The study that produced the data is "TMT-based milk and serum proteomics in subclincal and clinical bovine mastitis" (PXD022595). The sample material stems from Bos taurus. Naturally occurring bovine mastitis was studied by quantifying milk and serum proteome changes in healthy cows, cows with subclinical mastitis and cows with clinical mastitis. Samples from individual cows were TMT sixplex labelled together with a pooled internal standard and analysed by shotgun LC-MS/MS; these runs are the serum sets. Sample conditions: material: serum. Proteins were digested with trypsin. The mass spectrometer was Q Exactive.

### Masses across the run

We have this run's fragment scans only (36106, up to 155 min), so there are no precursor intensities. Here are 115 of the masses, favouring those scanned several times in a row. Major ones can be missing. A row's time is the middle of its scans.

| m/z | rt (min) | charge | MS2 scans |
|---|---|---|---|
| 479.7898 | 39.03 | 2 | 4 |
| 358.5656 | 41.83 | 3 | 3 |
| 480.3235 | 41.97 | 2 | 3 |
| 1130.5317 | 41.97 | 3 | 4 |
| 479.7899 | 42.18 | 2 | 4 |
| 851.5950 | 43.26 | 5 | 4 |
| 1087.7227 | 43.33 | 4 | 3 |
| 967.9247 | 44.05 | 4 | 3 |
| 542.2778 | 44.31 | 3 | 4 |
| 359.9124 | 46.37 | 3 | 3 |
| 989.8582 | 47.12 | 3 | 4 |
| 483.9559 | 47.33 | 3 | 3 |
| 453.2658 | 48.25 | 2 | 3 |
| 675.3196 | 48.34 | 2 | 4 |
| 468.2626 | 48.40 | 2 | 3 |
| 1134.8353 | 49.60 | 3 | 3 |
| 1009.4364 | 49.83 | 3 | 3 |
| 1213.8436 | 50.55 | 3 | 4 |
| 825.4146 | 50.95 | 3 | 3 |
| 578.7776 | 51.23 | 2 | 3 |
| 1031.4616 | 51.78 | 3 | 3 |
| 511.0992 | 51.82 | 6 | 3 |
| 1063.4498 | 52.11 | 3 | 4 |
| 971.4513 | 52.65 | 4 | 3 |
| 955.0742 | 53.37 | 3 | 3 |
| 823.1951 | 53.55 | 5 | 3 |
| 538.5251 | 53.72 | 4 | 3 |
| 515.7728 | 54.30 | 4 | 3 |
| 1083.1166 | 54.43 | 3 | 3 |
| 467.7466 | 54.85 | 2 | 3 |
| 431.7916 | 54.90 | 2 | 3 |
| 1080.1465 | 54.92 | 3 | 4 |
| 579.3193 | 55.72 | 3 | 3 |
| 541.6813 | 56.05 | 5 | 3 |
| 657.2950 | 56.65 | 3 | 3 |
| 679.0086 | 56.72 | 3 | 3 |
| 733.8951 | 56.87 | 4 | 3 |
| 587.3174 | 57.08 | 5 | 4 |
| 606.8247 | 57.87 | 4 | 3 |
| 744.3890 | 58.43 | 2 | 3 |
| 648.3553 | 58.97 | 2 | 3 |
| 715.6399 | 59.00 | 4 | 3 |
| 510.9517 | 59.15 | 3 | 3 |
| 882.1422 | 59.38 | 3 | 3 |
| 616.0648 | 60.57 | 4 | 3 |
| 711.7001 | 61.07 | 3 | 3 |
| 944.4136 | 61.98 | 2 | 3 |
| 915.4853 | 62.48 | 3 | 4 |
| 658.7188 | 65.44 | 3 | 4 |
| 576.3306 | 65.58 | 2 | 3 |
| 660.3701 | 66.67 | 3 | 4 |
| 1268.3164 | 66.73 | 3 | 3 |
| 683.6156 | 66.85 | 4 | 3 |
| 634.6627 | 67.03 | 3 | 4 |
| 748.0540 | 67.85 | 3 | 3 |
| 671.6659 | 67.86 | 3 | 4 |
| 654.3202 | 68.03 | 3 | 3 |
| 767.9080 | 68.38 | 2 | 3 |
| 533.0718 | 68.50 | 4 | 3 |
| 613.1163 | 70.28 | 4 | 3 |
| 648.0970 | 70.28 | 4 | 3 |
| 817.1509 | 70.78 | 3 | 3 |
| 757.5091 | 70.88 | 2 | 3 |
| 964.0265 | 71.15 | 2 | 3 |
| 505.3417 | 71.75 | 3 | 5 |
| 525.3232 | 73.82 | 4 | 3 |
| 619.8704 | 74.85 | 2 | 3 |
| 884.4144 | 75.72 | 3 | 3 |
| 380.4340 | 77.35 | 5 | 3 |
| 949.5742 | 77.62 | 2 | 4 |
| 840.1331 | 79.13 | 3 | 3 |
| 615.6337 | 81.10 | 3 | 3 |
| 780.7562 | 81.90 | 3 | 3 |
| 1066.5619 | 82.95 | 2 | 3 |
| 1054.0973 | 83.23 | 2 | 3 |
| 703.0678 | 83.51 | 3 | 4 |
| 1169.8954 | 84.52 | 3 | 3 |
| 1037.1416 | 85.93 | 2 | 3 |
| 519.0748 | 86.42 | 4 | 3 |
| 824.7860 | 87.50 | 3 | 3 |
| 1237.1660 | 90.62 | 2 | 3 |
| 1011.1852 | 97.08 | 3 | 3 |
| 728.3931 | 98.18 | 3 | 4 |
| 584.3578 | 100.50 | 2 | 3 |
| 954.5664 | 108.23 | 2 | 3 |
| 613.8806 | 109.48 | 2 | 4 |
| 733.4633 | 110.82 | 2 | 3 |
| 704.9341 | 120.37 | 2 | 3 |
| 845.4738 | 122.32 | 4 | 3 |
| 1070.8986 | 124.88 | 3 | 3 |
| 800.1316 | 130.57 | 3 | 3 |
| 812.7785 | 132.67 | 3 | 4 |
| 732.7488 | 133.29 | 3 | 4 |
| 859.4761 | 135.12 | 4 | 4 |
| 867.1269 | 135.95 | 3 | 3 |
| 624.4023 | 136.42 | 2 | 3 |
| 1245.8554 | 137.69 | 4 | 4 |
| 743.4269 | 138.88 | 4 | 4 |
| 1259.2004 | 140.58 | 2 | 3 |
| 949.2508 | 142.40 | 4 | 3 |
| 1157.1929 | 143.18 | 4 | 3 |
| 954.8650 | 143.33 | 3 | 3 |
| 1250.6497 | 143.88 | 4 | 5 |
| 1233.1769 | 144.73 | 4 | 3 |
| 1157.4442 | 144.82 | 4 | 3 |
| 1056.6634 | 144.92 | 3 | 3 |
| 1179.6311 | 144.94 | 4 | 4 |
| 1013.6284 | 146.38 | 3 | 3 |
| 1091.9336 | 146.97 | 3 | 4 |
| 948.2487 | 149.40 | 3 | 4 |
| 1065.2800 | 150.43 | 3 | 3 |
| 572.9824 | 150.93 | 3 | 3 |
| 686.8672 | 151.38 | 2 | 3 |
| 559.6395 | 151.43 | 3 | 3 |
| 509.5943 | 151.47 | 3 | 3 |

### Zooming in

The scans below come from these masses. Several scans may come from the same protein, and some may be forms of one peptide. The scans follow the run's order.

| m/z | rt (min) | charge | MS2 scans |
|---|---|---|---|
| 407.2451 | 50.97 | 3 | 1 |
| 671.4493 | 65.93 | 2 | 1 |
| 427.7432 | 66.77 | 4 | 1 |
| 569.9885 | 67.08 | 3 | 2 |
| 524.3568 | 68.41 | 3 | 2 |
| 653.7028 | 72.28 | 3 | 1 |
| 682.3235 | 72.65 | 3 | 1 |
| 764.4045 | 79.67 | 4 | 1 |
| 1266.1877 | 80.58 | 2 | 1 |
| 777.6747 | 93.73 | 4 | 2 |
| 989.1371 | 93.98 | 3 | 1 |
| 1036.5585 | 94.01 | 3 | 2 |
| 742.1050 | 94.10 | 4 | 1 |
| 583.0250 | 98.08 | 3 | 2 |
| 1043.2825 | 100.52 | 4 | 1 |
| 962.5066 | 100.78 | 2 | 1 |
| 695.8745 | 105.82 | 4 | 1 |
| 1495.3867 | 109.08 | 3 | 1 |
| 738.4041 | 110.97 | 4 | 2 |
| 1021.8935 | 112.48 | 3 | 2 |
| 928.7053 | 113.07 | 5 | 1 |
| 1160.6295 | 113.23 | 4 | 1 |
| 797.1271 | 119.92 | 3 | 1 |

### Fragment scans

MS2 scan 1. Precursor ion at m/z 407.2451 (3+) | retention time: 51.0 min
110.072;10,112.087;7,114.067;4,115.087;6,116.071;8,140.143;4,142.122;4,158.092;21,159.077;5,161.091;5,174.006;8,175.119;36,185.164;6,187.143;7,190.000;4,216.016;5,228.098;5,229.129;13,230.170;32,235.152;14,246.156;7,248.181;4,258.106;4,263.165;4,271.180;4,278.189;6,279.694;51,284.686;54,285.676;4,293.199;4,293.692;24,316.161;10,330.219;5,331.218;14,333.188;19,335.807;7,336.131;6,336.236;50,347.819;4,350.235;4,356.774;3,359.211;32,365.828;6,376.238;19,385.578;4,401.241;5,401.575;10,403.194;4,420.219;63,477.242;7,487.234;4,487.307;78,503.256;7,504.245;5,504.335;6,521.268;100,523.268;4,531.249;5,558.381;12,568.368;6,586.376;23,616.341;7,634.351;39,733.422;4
Fragment annotation: 175.119 is y1, 246.156 is y2, 333.188 is y3, 420.219 is y4, 521.268 is y5, 634.351 is y6, 733.422 is y7, 487.307 is b2, 586.376 is b3, 293.692 is b3^2, 350.235 is b4^2, 158.092 is y1-NH3, 229.129 is y2-NH3, 316.161 is y3-NH3, 403.194 is y4-NH3, 503.256 is y5-H2O, 504.245 is y5-NH3, 616.341 is y6-H2O, 235.152 is b2-H2O^2, 568.368 is b3-H2O, 284.686 is b3-H2O^2, 558.381 is a3, 401.241 is precursor-H2O^3, 159.077 is internal SA, 112.087 is imm. R-NH3, 230.170 is cleaved tag
Matches:
  EK(+229.16)VLTSSAR	0.99
Source protein: a variant or close relative of Albumin (ALB, P02769)

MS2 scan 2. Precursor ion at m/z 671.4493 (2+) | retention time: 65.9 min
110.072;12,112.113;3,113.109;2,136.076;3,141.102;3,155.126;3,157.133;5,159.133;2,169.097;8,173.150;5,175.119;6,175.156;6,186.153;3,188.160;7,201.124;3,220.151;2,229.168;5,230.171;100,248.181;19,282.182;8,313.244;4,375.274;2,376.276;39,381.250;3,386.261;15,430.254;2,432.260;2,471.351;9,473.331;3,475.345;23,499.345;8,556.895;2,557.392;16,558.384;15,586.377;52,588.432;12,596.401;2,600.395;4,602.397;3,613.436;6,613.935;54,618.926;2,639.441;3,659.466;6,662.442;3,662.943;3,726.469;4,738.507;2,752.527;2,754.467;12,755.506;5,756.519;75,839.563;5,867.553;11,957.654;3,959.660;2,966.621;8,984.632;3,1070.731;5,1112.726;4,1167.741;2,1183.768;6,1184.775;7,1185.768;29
Fragment annotation: 376.276 is y1, 475.345 is y2, 588.432 is y3, 659.466 is y4, 756.519 is y5, 557.392 is y6^2, 613.935 is y7^2, 586.377 is b3, 754.467 is b5, 867.553 is b6, 966.621 is b7, 201.124 is a2, 558.384 is a3, 726.469 is a5, 662.442 is precursor-H2O^2, 141.102 is internal PA-CO, 169.097 is internal PA, 282.182 is internal PAI, 381.250 is internal PAIV, 471.351 is internal LK(+229.16), 639.441 is internal LK(+229.16)PA, 230.171 is cleaved tag, 662.943 is precursor-H2O^2 M+1
Matches:
  DLK(+229.16)PAIVK(+229.16)	0.99
Source protein: Alpha-2-macroglobulin (A2M, Q7SIH1)

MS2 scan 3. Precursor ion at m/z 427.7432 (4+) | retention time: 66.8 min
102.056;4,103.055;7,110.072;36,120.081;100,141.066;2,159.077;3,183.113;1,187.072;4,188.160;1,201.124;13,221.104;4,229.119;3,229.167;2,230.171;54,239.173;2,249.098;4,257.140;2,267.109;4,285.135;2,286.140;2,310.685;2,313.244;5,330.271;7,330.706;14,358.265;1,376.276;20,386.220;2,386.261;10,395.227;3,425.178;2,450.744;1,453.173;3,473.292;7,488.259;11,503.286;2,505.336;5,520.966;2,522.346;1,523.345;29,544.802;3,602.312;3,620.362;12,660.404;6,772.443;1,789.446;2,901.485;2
Fragment annotation: 376.276 is y1, 523.345 is y2, 660.404 is y3, 330.706 is y3^2, 789.446 is y4, 395.227 is y4^2, 488.259 is y6^2, 544.802 is y7^2, 602.312 is y8^2, 520.966 is y9^3, 505.336 is b2, 620.362 is b3, 310.685 is b3^2, 358.265 is y1-H2O, 386.220 is y4-H2O^2, 450.744 is y5-H2O^2, 159.077 is internal GE-CO, 187.072 is internal GE, 201.124 is internal DL-CO, 229.119 is internal DL, 249.098 is internal EH-H2O, 257.140 is internal HF-CO, 267.109 is internal EH, 285.135 is internal HF, 286.140 is internal DLG, 453.173 is internal GEEH, 473.292 is internal K(+229.16)D, 102.056 is imm. E, 110.072 is imm. H, 120.081 is imm. F, 230.171 is cleaved tag
Matches:
  FK(+229.16)DLGEEHFK(+229.16)	0.99
Source protein: Albumin (ALB, P02769)

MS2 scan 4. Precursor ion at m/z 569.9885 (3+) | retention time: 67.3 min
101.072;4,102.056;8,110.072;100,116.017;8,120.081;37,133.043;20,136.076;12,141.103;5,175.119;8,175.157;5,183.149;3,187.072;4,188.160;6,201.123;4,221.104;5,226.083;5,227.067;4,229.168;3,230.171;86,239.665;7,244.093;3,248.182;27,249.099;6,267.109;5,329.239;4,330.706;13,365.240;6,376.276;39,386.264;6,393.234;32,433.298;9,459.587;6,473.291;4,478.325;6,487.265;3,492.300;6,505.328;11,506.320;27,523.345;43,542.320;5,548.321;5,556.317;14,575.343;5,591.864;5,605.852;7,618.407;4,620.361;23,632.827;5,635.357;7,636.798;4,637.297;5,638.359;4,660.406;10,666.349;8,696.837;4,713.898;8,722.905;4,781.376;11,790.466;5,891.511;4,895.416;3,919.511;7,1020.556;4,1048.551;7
Same neutral mass as scan 3, at another charge. Recurring here: scan 3's b3, y1, y2, y3 and y3^2.
Fragment annotation: 376.276 is y1, 523.345 is y2, 660.406 is y3, 330.706 is y3^2, 620.361 is b3, 790.466 is b5, 919.511 is b6, 1048.551 is b7, 506.320 is y2-NH3, 891.511 is a6, 1020.556 is a7, 187.072 is internal GE, 249.099 is internal EH-H2O, 267.109 is internal EH, 473.291 is internal K(+229.16)D, 102.056 is imm. E, 110.072 is imm. H, 120.081 is imm. F, 230.171 is cleaved tag
Matches:
  FK(+229.16)DLGEEHFK(+229.16)	0.99
Source protein: Albumin (ALB, P02769)

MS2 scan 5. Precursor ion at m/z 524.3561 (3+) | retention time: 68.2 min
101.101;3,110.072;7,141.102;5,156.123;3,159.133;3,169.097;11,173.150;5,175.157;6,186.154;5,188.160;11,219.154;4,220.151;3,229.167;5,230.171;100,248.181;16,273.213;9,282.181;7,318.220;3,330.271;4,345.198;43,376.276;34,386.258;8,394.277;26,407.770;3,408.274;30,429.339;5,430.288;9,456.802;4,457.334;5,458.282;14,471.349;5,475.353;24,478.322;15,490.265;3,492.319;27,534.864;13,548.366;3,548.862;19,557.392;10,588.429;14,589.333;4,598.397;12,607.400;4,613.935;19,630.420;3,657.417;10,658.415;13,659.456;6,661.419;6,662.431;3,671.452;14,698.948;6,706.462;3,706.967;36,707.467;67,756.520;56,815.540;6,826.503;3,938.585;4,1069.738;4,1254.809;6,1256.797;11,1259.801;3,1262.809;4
Relative to scan 2, this peptide measures about 229.16 Da heavier. Shared peaks include that scan's y1, y3, y5, y6^2 and y7^2. Shifted by that mass: scan 2's b3 to 815.540.
Fragment annotation: 376.276 is y1, 588.429 is y3, 756.520 is y5, 557.392 is y6^2, 613.935 is y7^2, 345.198 is b1, 458.282 is b2, 815.540 is b3, 408.274 is b3^2, 456.802 is b4^2, 492.319 is b5^2, 548.862 is b6^2, 598.397 is b7^2, 457.334 is y2-H2O, 430.288 is a2, 282.181 is internal PAI, 230.171 is cleaved tag
Matches:
  (+229.16)-DLK(+229.16)PAIVK(+229.16)	0.99
Source protein: Alpha-2-macroglobulin (A2M, Q7SIH1)

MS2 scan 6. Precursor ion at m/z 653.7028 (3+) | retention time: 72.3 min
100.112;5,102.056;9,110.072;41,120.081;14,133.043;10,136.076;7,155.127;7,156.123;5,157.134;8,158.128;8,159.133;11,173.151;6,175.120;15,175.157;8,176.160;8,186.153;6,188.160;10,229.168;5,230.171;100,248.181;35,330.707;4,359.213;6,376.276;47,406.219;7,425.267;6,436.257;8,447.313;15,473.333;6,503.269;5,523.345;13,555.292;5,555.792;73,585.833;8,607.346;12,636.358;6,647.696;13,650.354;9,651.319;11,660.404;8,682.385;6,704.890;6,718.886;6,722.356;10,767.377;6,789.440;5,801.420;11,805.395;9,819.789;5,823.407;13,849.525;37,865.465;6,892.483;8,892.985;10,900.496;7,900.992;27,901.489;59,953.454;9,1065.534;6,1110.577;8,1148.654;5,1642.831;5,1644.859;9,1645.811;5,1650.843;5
Compared with scan 3, the neutral mass is about 251.14 Da heavier. Shared peaks include that scan's y1, y2, y3 and y3^2.
Fragment annotation: 376.276 is y1, 523.345 is y2, 660.404 is y3, 330.707 is y3^2, 406.219 is y4^2, 1110.577 is y7, 555.792 is y7^2, 849.525 is b3, 425.267 is b3^2, 650.354 is b7^2, 718.886 is b8^2, 647.696 is precursor-H2O^3, 102.056 is imm. E, 110.072 is imm. H, 120.081 is imm. F, 230.171 is cleaved tag
Matches:
  (+229.16)-FK(+229.16)DLGEEHFK(+229.16) + a sodium ion in place of a proton (+21.982 Da) (site open)	0.90
Source protein: Albumin (ALB, P02769)

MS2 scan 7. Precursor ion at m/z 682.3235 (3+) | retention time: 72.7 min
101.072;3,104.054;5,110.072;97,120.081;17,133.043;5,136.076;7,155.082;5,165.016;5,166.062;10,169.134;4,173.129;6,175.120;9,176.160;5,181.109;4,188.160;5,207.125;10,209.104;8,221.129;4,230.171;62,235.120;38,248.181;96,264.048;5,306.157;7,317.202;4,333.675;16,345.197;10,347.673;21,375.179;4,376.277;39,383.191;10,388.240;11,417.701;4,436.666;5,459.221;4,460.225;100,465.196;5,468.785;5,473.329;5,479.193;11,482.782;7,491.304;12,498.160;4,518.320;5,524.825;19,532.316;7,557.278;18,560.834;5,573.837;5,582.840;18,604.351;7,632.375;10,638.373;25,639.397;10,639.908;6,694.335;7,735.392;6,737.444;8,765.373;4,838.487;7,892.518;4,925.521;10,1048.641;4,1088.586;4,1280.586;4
Fragment annotation: 376.277 is y1, 491.304 is y2, 638.373 is y3, 737.444 is y4, 838.487 is y5, 925.521 is y6, 1088.586 is y7, 345.197 is b1, 460.225 is b2, 317.202 is a1, 110.072 is imm. H, 120.081 is imm. F, 133.043 is imm. C(cam), 136.076 is imm. Y, 230.171 is cleaved tag
Matches:
  (+229.16)-DDQ(+0.98)HAC(+57.02)YSTVFDK(+229.16)	0.80
  (+229.16)-DDQHAC(+57.02)YSTVFDK(+229.16) via the M+1 peak	0.15
Either deamidation, or the instrument picked a heavier isotope.
Source protein: a variant or close relative of Albumin (ALB, P02769)

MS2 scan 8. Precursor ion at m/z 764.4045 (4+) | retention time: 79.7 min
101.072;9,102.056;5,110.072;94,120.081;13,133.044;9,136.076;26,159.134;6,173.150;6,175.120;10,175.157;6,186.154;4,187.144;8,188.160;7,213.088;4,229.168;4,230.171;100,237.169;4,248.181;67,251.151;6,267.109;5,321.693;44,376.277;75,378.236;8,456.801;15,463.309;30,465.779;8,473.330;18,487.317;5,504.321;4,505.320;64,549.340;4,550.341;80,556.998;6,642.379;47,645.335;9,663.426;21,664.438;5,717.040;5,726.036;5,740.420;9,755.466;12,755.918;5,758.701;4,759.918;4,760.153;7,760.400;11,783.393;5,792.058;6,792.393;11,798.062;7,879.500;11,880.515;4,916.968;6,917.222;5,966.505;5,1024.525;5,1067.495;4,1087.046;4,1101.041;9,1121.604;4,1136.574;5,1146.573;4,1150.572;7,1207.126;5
Fragment annotation: 376.277 is y1, 505.320 is y2, 642.379 is y3, 321.693 is y3^2, 755.466 is y4, 378.236 is y4^2, 1101.041 is b16^2, 1150.572 is b17^2, 1207.126 is b18^2, 760.153 is precursor-NH3^4, 251.151 is internal LH, 267.109 is internal HE, 102.056 is imm. E, 110.072 is imm. H, 133.044 is imm. C(cam), 136.076 is imm. Y, 230.171 is cleaved tag, 760.400 is precursor-NH3^4 M+1
Matches:
  (+229.16)-MPC(+57.02)AEDYLSLILNRLC(+57.02)VLHEK(+229.16) and a sodium ion in place of a proton (+21.982 Da), position not fixed by the fragments	0.40
  none of these	0.60
Source protein: a variant or close relative of Albumin (ALB, P02769), if the peptide is right

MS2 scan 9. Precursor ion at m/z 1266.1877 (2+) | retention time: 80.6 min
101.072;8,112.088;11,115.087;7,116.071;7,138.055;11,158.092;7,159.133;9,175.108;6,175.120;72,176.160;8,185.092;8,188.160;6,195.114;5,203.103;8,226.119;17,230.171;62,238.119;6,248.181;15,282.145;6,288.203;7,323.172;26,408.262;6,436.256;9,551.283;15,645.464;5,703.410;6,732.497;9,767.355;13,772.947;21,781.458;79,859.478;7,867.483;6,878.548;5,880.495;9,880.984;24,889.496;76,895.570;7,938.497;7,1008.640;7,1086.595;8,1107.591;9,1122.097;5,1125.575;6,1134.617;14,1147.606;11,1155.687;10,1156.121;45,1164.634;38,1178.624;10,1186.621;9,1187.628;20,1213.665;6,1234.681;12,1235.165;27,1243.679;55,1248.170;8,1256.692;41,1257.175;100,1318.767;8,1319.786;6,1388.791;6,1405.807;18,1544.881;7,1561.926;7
Fragment annotation: none
Matches: not identified

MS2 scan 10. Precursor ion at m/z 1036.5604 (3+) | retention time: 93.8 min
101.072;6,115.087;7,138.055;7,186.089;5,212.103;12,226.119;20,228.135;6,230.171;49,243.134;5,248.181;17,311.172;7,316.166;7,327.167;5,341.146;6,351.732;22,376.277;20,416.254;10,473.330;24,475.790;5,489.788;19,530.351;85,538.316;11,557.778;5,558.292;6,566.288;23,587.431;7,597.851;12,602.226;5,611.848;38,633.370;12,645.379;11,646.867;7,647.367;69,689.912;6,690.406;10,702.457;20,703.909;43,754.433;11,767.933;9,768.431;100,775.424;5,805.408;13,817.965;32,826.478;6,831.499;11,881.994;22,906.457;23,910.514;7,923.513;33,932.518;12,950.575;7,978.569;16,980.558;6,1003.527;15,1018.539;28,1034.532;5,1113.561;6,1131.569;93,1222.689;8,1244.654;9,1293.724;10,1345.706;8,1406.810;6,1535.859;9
Fragment annotation: 376.277 is y1, 473.330 is y2, 530.351 is y3, 645.379 is y4, 805.408 is y5, 906.457 is y6, 1131.569 is y8, 566.288 is y8^2, 1244.654 is y9, 1345.706 is y10, 587.431 is b1, 702.457 is b2, 351.732 is b2^2, 831.499 is b3, 416.254 is b3^2, 978.569 is b4, 489.788 is b4^2, 538.316 is b5^2, 1222.689 is b6, 611.848 is b6^2, 1293.724 is b7, 647.367 is b7^2, 1406.810 is b8, 703.909 is b8^2, 1535.859 is b9, 768.431 is b9^2, 817.965 is b10^2, 881.994 is b11^2, 932.518 is b12^2, 1113.561 is y8-H2O, 557.778 is y8-NH3^2, 923.513 is b12-H2O^2, 950.575 is a4, 226.119 is internal PQ, 228.135 is internal VQ, 243.134 is internal LE, 316.166 is internal PFA, 327.167 is internal PQT, 558.292 is internal PFALE, 602.226 is internal PQTC(+57.02)D, 101.072 is imm. Q, 230.171 is cleaved tag
Matches:
  (+229.16)-K(+229.16)DEFPFALEVQTLPQTC(+57.02)DGPK(+229.16)	0.99
Source protein: Alpha-2-macroglobulin (A2M, Q7SIH1)

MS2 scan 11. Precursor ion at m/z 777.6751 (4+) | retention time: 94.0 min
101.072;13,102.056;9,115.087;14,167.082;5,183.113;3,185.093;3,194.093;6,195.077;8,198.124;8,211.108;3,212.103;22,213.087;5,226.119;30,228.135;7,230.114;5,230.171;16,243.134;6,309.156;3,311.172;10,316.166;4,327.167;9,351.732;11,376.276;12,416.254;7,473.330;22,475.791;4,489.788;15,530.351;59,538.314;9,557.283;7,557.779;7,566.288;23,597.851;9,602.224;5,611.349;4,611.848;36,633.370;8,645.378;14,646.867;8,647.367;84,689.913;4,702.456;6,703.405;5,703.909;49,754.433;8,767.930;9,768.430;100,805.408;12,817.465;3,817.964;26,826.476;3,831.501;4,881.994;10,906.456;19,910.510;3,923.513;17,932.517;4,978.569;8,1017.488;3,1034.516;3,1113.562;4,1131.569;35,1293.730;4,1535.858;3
The same neutral mass as scan 10, in a different charge state and at about the same time. The peaks in common include that scan's y1, y2, y3, y4, y5, y6, y8 and y8^2.
Fragment annotation: 376.276 is y1, 473.330 is y2, 530.351 is y3, 645.378 is y4, 805.408 is y5, 906.456 is y6, 1034.516 is y7, 1131.569 is y8, 566.288 is y8^2, 702.456 is b2, 351.732 is b2^2, 831.501 is b3, 416.254 is b3^2, 978.569 is b4, 489.788 is b4^2, 538.314 is b5^2, 611.848 is b6^2, 1293.730 is b7, 647.367 is b7^2, 703.909 is b8^2, 1535.858 is b9, 768.430 is b9^2, 817.964 is b10^2, 881.994 is b11^2, 932.517 is b12^2, 1017.488 is y7-NH3, 1113.562 is y8-H2O, 557.283 is y8-H2O^2, 557.779 is y8-NH3^2, 923.513 is b12-H2O^2, 198.124 is internal PQ-CO, 212.103 is internal QT-H2O, 226.119 is internal PQ, 228.135 is internal VQ, 230.114 is internal QT, 243.134 is internal LE, 309.156 is internal PQT-H2O, 316.166 is internal PFA, 327.167 is internal PQT, 602.224 is internal PQTC(+57.02)D, 101.072 is imm. Q, 102.056 is imm. E, 230.171 is cleaved tag
Matches:
  (+229.16)-K(+229.16)DEFPFALEVQTLPQTC(+57.02)DGPK(+229.16)	0.99
Source protein: Alpha-2-macroglobulin (A2M, Q7SIH1)

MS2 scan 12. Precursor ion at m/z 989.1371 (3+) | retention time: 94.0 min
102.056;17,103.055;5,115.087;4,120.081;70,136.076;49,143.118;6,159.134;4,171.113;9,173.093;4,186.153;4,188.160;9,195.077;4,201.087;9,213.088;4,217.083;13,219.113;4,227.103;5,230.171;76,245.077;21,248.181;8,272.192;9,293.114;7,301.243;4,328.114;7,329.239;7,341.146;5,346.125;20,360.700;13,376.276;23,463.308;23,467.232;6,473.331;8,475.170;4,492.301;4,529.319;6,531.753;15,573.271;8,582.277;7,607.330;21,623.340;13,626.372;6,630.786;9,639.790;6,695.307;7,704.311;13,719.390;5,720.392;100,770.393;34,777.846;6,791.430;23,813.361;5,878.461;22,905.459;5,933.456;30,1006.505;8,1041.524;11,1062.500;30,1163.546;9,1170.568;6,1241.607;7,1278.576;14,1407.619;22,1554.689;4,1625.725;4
Fragment annotation: 376.276 is y1, 463.308 is y2, 623.340 is y3, 720.392 is y4, 360.700 is y4^2, 791.430 is y5, 878.461 is y6, 1041.524 is y7, 1170.568 is y8, 1241.607 is y9, 329.239 is b1, 492.301 is b2, 607.330 is b3, 770.393 is b4, 933.456 is b5, 1062.500 is b6, 1163.546 is b7, 1278.576 is b8, 1407.619 is b9, 1554.689 is b10, 1625.725 is b11, 301.243 is a1, 905.459 is a5, 143.118 is internal AV-CO, 171.113 is internal AV, 173.093 is internal AE-CO, 201.087 is internal AE, 217.083 is internal TD, 219.113 is internal FA, 245.077 is internal DE, 293.114 is internal YE, 328.114 is internal ETD-H2O, 346.125 is internal ETD, 475.170 is internal ETDE, 102.056 is imm. E, 120.081 is imm. F, 136.076 is imm. Y, 230.171 is cleaved tag
Matches:
  (+229.16)-VYDYYETDEFAVAEYSAPC(+57.02)SK(+229.16)	0.99
Source protein: Alpha-2-macroglobulin (A2M, Q7SIH1)

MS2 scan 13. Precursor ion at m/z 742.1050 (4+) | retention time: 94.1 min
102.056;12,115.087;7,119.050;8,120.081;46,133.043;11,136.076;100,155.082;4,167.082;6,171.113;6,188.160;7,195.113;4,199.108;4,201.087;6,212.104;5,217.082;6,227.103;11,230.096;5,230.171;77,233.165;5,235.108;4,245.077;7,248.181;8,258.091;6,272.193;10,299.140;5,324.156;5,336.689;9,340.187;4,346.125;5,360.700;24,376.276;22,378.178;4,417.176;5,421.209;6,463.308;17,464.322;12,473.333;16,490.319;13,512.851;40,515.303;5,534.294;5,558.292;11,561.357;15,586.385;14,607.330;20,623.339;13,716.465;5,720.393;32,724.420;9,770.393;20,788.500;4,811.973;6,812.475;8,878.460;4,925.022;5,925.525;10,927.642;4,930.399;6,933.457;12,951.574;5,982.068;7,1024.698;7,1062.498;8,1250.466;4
Same neutral mass as scan 12, at another charge and at about the same time. The peaks in common include that scan's b5, b6, y1, y2, y3, y4, y4^2 and y6.
Fragment annotation: 376.276 is y1, 463.308 is y2, 623.339 is y3, 720.393 is y4, 360.700 is y4^2, 878.460 is y6, 607.330 is b3, 770.393 is b4, 933.457 is b5, 1062.498 is b6, 171.113 is internal AV, 201.087 is internal AE, 217.082 is internal TD, 230.096 is internal PC(+57.02)-CO, 245.077 is internal DE, 258.091 is internal PC(+57.02), 346.125 is internal ETD, 102.056 is imm. E, 120.081 is imm. F, 133.043 is imm. C(cam), 136.076 is imm. Y, 230.171 is cleaved tag
Matches:
  (+229.16)-VYDYYETDEFAVAEYSAPC(+57.02)SK(+229.16)	0.90
Source protein: Alpha-2-macroglobulin (A2M, Q7SIH1)

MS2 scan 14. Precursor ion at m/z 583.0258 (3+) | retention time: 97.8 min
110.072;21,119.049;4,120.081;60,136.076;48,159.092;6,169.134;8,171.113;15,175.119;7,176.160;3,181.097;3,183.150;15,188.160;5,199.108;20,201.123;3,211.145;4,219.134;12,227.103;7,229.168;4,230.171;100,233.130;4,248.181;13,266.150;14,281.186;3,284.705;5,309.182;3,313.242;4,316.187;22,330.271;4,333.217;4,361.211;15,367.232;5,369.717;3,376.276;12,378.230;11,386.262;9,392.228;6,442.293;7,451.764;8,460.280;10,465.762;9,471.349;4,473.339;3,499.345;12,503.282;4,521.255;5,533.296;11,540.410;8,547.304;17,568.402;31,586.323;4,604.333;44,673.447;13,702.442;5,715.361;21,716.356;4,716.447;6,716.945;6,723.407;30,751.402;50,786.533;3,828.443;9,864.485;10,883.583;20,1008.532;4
Fragment annotation: 219.134 is y2, 316.187 is y3, 673.447 is y4, 786.533 is y5, 883.583 is y6, 442.293 is y6^2, 361.211 is b1, 460.280 is b2, 604.333 is b4, 751.402 is b5, 864.485 is b6, 716.447 is b9^2, 201.123 is y2-H2O, 586.323 is b4-H2O, 333.217 is a1, 723.407 is a5, 568.402 is internal PLK(+229.16), 120.081 is imm. F, 230.171 is cleaved tag, 716.945 is b9^2 M+1
Matches:
  (+229.16)-MVSGFIPLK(+229.16)PTV	0.99
Source protein: Alpha-2-macroglobulin (A2M, Q7SIH1)

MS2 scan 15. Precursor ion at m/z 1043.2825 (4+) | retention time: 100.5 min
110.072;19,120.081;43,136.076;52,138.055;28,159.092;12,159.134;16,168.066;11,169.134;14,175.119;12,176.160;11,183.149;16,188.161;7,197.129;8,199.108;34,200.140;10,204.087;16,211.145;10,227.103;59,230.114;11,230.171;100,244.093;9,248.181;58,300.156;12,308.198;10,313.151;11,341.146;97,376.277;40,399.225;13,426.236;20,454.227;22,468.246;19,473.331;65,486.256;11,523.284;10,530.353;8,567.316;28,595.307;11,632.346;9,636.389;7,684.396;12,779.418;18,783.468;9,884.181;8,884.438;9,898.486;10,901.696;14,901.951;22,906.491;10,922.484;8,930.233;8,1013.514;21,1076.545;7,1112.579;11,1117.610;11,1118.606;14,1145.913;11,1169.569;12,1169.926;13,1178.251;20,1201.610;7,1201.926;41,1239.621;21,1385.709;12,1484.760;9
Fragment annotation: none
Matches: no reliable match

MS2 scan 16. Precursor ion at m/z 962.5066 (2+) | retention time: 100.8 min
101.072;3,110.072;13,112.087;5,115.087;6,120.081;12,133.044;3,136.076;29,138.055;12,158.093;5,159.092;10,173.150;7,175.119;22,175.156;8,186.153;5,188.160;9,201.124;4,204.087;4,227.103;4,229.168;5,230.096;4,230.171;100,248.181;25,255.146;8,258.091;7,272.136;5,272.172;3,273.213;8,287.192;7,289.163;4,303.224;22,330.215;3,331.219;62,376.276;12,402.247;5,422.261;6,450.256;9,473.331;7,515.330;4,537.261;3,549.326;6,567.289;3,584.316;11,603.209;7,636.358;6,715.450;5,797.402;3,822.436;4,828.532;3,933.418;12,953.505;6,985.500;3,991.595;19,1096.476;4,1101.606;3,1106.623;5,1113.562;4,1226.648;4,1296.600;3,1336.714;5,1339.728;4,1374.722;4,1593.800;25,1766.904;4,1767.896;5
Fragment annotation: 175.119 is y1, 289.163 is y2, 402.247 is y3, 515.330 is y4, 715.450 is y6, 828.532 is y7, 991.595 is y8, 1106.623 is y9, 1096.476 is b7, 158.093 is y1-NH3, 272.136 is y2-NH3, 112.087 is imm. R-NH3, 133.044 is imm. C(cam), 136.076 is imm. Y, 230.171 is cleaved tag
Matches:
  (+229.16)-MPC(+57.02)AEDYLSLILNR	0.90
Source protein: a variant or close relative of Albumin (ALB, P02769)

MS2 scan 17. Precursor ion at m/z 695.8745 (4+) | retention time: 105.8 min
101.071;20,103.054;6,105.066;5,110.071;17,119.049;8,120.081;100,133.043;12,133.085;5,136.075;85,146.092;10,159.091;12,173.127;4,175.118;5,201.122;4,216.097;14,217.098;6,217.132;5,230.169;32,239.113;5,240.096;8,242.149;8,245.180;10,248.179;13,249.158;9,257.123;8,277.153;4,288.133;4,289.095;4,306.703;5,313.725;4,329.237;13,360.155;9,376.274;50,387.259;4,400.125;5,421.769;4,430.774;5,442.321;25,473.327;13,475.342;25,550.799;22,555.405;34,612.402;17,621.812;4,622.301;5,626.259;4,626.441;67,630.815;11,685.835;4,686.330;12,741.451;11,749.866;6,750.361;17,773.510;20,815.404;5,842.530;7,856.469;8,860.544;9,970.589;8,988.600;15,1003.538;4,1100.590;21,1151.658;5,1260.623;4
Fragment annotation: 376.274 is y1, 475.342 is y2, 612.402 is y3, 306.703 is y3^2, 856.469 is y5, 1003.538 is y6, 1100.590 is y7, 550.799 is y7^2, 1260.623 is y8, 630.815 is y8^2, 329.237 is b1, 442.321 is b2, 555.405 is b3, 626.441 is b4, 773.510 is b5, 860.544 is b6, 988.600 is b7, 1151.658 is b8, 621.812 is y8-H2O^2, 622.301 is y8-NH3^2, 685.835 is y9-H2O^2, 686.330 is y9-NH3^2, 749.866 is y10-H2O^2, 750.361 is y10-NH3^2, 842.530 is b6-H2O, 970.589 is b7-H2O, 216.097 is internal SQ, 242.149 is internal LQ, 249.158 is internal YL-CO, 257.123 is internal QQ, 277.153 is internal YL, 289.095 is internal QC(+57.02), 360.155 is internal PFD, 626.259 is internal PFDEH, 101.071 is imm. Q, 110.071 is imm. H, 120.081 is imm. F, 133.043 is imm. C(cam), 136.075 is imm. Y, 230.169 is cleaved tag
Matches:
  (+229.16)-VLIAFSQYLQQC(+57.02)PFDEHVK(+229.16)	0.99
Source protein: Albumin (ALB, P02769)

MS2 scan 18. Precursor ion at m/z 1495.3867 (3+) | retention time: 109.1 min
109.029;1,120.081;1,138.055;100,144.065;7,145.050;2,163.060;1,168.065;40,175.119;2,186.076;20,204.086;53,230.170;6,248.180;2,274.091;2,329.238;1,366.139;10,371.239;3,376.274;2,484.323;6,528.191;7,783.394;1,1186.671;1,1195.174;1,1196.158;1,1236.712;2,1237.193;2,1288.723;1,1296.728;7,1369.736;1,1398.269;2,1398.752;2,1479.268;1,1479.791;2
Fragment annotation: 175.119 is y1, 371.239 is y3, 484.323 is y4, 1288.723 is y11, 329.238 is b1, 138.055 is HexNAc fragment oxonium, 144.065 is HexNAc fragment oxonium, 168.065 is HexNAc-2H2O oxonium, 186.076 is HexNAc-H2O oxonium, 204.086 is HexNAc oxonium, 366.139 is HexHexNAc oxonium, 528.191 is Hex2HexNAc oxonium, 1195.174 is Y0^2, 1296.728 is Y1^2, 1369.736 is Y1+Fuc^2, 1398.269 is Y2^2, 120.081 is imm. F, 230.170 is cleaved tag
Matches:
  (+229.16)-VTNETLTLTFTVLQDIPVR carrying about 2093 Da of N-glycan of unsettled composition, taking the precursor as the M+2 isotope peak	0.90
Source protein: Alpha-2-macroglobulin (A2M, Q7SIH1)

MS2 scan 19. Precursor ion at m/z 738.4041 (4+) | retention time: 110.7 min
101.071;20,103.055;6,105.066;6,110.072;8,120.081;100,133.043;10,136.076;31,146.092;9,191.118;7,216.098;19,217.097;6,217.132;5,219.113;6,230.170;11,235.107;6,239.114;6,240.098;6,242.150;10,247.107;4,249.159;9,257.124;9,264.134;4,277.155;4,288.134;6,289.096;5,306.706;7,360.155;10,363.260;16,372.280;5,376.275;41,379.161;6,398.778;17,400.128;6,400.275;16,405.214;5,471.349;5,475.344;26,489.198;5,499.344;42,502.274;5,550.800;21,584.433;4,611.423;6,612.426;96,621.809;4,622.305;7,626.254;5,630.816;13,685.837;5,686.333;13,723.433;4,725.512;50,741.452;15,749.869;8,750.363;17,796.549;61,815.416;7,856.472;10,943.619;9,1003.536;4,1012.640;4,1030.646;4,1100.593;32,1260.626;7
Against scan 17, the neutral mass is about 170.12 Da heavier. Recurring here: that scan's y2, y3^2, y5, y6, y7, y7^2, y8 and y8^2. Shifted by that mass: that scan's b1 to 499.344 (b3 here), b2 to 612.426 (b4 here), b3 to 725.512 (b5 here), b4 to 796.549 (b6 here), b5 to 943.619 (b7 here).
Fragment annotation: 376.275 is y1, 475.344 is y2, 306.706 is y3^2, 741.452 is y4, 856.472 is y5, 1003.536 is y6, 502.274 is y6^2, 1100.593 is y7, 550.800 is y7^2, 1260.626 is y8, 630.816 is y8^2, 815.416 is y11^2, 400.275 is b2, 499.344 is b3, 612.426 is b4, 725.512 is b5, 796.549 is b6, 943.619 is b7, 1030.646 is b8, 723.433 is y4-H2O, 621.809 is y8-H2O^2, 622.305 is y8-NH3^2, 685.837 is y9-H2O^2, 686.333 is y9-NH3^2, 749.869 is y10-H2O^2, 750.363 is y10-NH3^2, 1012.640 is b8-H2O, 372.280 is a2, 471.349 is a3, 584.433 is a4, 191.118 is internal AF-CO, 216.098 is internal SQ, 217.097 is internal FS-H2O, 219.113 is internal AF, 235.107 is internal FS, 242.150 is internal LQ, 249.159 is internal YL-CO, 257.124 is internal QQ, 277.155 is internal YL, 289.096 is internal QC(+57.02), 360.155 is internal PFD, 379.161 is internal SQY, 405.214 is internal QYL, 489.198 is internal PFDE, 626.254 is internal PFDEH, 101.071 is imm. Q, 110.072 is imm. H, 120.081 is imm. F, 133.043 is imm. C(cam), 136.076 is imm. Y, 230.170 is cleaved tag
Matches:
  (+229.16)-GLVLIAFSQYLQQC(+57.02)PFDEHVK(+229.16)	0.99
Source protein: Albumin (ALB, P02769)

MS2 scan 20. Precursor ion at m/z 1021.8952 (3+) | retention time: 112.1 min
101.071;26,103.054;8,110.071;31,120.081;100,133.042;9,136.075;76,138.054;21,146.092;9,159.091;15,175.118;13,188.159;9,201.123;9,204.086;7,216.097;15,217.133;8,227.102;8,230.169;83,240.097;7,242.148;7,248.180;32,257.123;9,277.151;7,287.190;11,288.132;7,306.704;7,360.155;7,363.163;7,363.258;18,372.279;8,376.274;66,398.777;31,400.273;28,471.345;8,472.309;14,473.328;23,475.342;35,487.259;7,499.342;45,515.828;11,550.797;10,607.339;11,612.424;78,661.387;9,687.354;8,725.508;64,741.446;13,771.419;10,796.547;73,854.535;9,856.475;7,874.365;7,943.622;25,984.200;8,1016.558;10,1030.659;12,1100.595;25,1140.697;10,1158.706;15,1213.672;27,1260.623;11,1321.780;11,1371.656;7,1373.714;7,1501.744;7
Compared with scan 19, this peptide measures about 113.08 Da heavier. The peaks in common include that scan's b2, b3, b4, b5, b6 and b7. Shifted by that mass, divided by the ion's charge: that scan's y4 to 854.535 (y5 here), y7 to 1213.672 (y8 here), y7^2 to 607.339 (y8^2 here), y8 to 1373.714 (y9 here), y8^2 to 687.354 (y9^2 here).
Fragment annotation: 854.535 is y5, 1213.672 is y8, 607.339 is y8^2, 1373.714 is y9, 687.354 is y9^2, 1501.744 is y10, 287.190 is b1, 400.273 is b2, 499.342 is b3, 612.424 is b4, 725.508 is b5, 796.547 is b6, 943.622 is b7, 1158.706 is b9, 1321.780 is b10, 1140.697 is b9-H2O, 372.279 is a2, 471.345 is a3, 216.097 is internal SQ, 242.148 is internal LQ, 257.123 is internal QQ, 277.151 is internal YL, 360.155 is internal PFD, 363.163 is internal FSQ, 101.071 is imm. Q, 110.071 is imm. H, 120.081 is imm. F, 133.042 is imm. C(cam), 136.075 is imm. Y, 230.169 is cleaved tag
Matches:
  (+229.16)-GLVLIAFSQYLQQC(+57.02)PFDEHVK(+229.16)L	0.99
Source protein: Albumin (ALB, P02769)

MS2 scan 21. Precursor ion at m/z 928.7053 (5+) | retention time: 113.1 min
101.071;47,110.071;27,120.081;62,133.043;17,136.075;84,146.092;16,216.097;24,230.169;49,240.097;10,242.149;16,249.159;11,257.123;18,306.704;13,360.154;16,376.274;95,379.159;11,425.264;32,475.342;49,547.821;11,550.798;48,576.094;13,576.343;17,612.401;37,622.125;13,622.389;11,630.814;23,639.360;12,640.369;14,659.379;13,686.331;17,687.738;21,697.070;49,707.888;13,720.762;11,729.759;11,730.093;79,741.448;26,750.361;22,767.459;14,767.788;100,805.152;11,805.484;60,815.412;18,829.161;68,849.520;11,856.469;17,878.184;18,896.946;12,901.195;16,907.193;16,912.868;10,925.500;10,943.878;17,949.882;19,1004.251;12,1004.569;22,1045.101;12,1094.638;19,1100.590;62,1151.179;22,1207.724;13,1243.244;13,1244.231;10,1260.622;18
Against scan 19, this peptide measures about 1688.90 Da heavier. Recurring here: scan 19's y3^2, y4, y5, y7, y7^2, y8, y8^2 and y11^2.
Fragment annotation: 376.274 is y1, 475.342 is y2, 612.401 is y3, 306.704 is y3^2, 741.448 is y4, 856.469 is y5, 1100.590 is y7, 550.798 is y7^2, 1260.622 is y8, 630.814 is y8^2, 815.412 is y11^2, 896.946 is y12^2, 849.520 is b3, 425.264 is b3^2, 639.360 is b7^2, 707.888 is b8^2, 640.369 is b10^3, 659.379 is b11^3, 1045.101 is b12^2, 697.070 is b12^3, 1094.638 is b13^2, 730.093 is b13^3, 1151.179 is b14^2, 767.788 is b14^3, 1207.724 is b15^2, 805.484 is b15^3, 1243.244 is b16^2, 829.161 is b16^3, 878.184 is b17^3, 907.193 is b18^3, 949.882 is b19^3, 686.331 is y9-NH3^2, 750.361 is y10-NH3^2, 216.097 is internal SQ, 242.149 is internal LQ, 257.123 is internal QQ, 360.154 is internal PFD, 379.159 is internal SQY, 101.071 is imm. Q, 110.071 is imm. H, 120.081 is imm. F, 133.043 is imm. C(cam), 136.075 is imm. Y, 230.169 is cleaved tag
Matches:
  (+229.16)-FK(+229.16)DLGEEHFK(+229.16)GLVLIAFSQYLQQC(+57.02)PFDEHVK(+229.16)	0.90
Source protein: Albumin (ALB, P02769)

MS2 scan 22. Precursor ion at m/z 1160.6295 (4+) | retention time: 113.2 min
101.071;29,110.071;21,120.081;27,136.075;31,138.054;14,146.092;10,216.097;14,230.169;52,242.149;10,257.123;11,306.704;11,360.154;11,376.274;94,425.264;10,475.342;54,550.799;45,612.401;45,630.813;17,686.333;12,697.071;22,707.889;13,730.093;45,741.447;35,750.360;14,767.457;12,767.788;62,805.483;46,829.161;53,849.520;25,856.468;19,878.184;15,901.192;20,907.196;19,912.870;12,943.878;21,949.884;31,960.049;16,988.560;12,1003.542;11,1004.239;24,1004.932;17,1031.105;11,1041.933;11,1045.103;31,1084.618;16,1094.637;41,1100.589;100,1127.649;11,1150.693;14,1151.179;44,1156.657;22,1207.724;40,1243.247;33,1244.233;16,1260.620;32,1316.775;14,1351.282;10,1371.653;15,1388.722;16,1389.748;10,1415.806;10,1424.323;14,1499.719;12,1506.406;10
The same neutral mass as scan 21, in a different charge state and at about the same time. The peaks in common include scan 21's y3, y3^2, y4, y5, y7, y7^2, y8 and y8^2.
Fragment annotation: 376.274 is y1, 475.342 is y2, 612.401 is y3, 306.704 is y3^2, 741.447 is y4, 856.468 is y5, 1003.542 is y6, 1100.589 is y7, 550.799 is y7^2, 1260.620 is y8, 630.813 is y8^2, 849.520 is b3, 425.264 is b3^2, 707.889 is b8^2, 960.049 is b10^2, 988.560 is b11^2, 1045.103 is b12^2, 697.071 is b12^3, 1094.637 is b13^2, 730.093 is b13^3, 1151.179 is b14^2, 767.788 is b14^3, 1207.724 is b15^2, 805.483 is b15^3, 1243.247 is b16^2, 829.161 is b16^3, 1316.775 is b17^2, 878.184 is b17^3, 907.196 is b18^3, 1424.323 is b19^2, 949.884 is b19^3, 1004.239 is b20^3, 1041.933 is b21^3, 1084.618 is b22^3, 1371.653 is y9-NH3, 686.333 is y9-NH3^2, 1499.719 is y10-NH3, 750.360 is y10-NH3^2, 1351.282 is b18-H2O^2, 1415.806 is b19-NH3^2, 216.097 is internal SQ, 242.149 is internal LQ, 257.123 is internal QQ, 360.154 is internal PFD, 101.071 is imm. Q, 110.071 is imm. H, 120.081 is imm. F, 136.075 is imm. Y, 230.169 is cleaved tag
Matches:
  (+229.16)-FK(+229.16)DLGEEHFK(+229.16)GLVLIAFSQYLQQC(+57.02)PFDEHVK(+229.16)	0.90
Source protein: Albumin (ALB, P02769)

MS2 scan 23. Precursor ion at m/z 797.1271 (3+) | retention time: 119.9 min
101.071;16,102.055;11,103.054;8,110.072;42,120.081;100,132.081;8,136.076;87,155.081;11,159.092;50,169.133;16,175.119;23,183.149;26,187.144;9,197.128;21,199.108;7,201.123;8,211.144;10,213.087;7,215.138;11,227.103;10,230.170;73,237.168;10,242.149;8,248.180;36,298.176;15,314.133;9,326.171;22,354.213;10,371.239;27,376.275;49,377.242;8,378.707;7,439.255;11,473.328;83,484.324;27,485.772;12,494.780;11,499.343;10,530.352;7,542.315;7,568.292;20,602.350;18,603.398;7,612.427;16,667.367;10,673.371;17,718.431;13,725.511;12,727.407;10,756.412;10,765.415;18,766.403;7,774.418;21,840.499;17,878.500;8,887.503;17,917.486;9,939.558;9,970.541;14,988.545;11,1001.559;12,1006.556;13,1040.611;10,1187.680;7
Fragment annotation: 175.119 is y1, 371.239 is y3, 484.324 is y4, 727.407 is y6, 840.499 is y7, 939.558 is y8, 1040.611 is y9, 1187.680 is y10, 673.371 is b4, 774.418 is b5, 887.503 is b6, 988.545 is b7, 354.213 is y3-NH3, 756.412 is b5-H2O, 970.541 is b7-H2O, 326.171 is internal DIP, 101.071 is imm. Q, 102.055 is imm. E, 120.081 is imm. F, 230.170 is cleaved tag
Matches:
  (+229.16)-VTNETLTLTFTVLQDIPVR	0.99
Source protein: Alpha-2-macroglobulin (A2M, Q7SIH1)

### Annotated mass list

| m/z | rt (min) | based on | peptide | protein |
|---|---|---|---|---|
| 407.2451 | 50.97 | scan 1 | EK(+229.16)VLTSSAR | a variant or close relative of ALB |
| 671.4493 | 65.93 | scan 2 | DLK(+229.16)PAIVK(+229.16) | A2M |
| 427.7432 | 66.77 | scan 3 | FK(+229.16)DLGEEHFK(+229.16) | ALB |
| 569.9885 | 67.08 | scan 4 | FK(+229.16)DLGEEHFK(+229.16) | ALB |
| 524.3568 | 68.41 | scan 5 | (+229.16)-DLK(+229.16)PAIVK(+229.16) | A2M |
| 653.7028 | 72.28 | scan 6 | (+229.16)-FK(+229.16)DLGEEHFK(+229.16) + a sodium ion in place of a proton (+21.982 Da) (site open) | ALB |
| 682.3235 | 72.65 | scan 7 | (+229.16)-DDQ(+0.98)HAC(+57.02)YSTVFDK(+229.16) (uncertain) | a variant or close relative of ALB |
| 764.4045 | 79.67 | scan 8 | (+229.16)-MPC(+57.02)AEDYLSLILNRLC(+57.02)VLHEK(+229.16) plus a sodium ion in place of a proton (+21.982 Da), site not determined (only a guess) | a variant or close relative of ALB, if the peptide is right |
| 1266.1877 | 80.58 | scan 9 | unknown | - |
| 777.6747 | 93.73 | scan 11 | (+229.16)-K(+229.16)DEFPFALEVQTLPQTC(+57.02)DGPK(+229.16) | A2M |
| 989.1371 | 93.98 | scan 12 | (+229.16)-VYDYYETDEFAVAEYSAPC(+57.02)SK(+229.16) | A2M |
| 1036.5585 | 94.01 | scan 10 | (+229.16)-K(+229.16)DEFPFALEVQTLPQTC(+57.02)DGPK(+229.16) | A2M |
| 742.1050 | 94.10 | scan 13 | (+229.16)-VYDYYETDEFAVAEYSAPC(+57.02)SK(+229.16) | A2M |
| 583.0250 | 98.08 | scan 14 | (+229.16)-MVSGFIPLK(+229.16)PTV | A2M |
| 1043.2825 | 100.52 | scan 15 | unknown | - |
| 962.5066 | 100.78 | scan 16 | (+229.16)-MPC(+57.02)AEDYLSLILNR | a variant or close relative of ALB |
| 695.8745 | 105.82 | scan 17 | (+229.16)-VLIAFSQYLQQC(+57.02)PFDEHVK(+229.16) | ALB |
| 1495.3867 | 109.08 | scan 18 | (+229.16)-VTNETLTLTFTVLQDIPVR with an N-glycan of about 2093 Da, composition not settled, taking the precursor as the M+2 isotope peak | A2M |
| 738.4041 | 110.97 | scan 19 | (+229.16)-GLVLIAFSQYLQQC(+57.02)PFDEHVK(+229.16) | ALB |
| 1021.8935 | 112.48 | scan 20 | (+229.16)-GLVLIAFSQYLQQC(+57.02)PFDEHVK(+229.16)L | ALB |
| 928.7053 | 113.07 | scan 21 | (+229.16)-FK(+229.16)DLGEEHFK(+229.16)GLVLIAFSQYLQQC(+57.02)PFDEHVK(+229.16) | ALB |
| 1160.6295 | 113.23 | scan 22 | (+229.16)-FK(+229.16)DLGEEHFK(+229.16)GLVLIAFSQYLQQC(+57.02)PFDEHVK(+229.16) | ALB |
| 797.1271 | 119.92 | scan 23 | (+229.16)-VTNETLTLTFTVLQDIPVR | A2M |

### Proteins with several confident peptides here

- Scans 1, 3, 4, 6, 7, 16, 17, 19, 20, 21 and 22: 8 peptides of Albumin (ALB, P02769) or of its close relatives. Scan 8 may belong here too.
- Scans 2, 5, 10, 11, 12, 13, 14, 18 and 23: 5 peptides of Alpha-2-macroglobulin (A2M, Q7SIH1). These scans cover residues 1373-1393, 1422-1433 and 1458-1505 of its 1510 residues.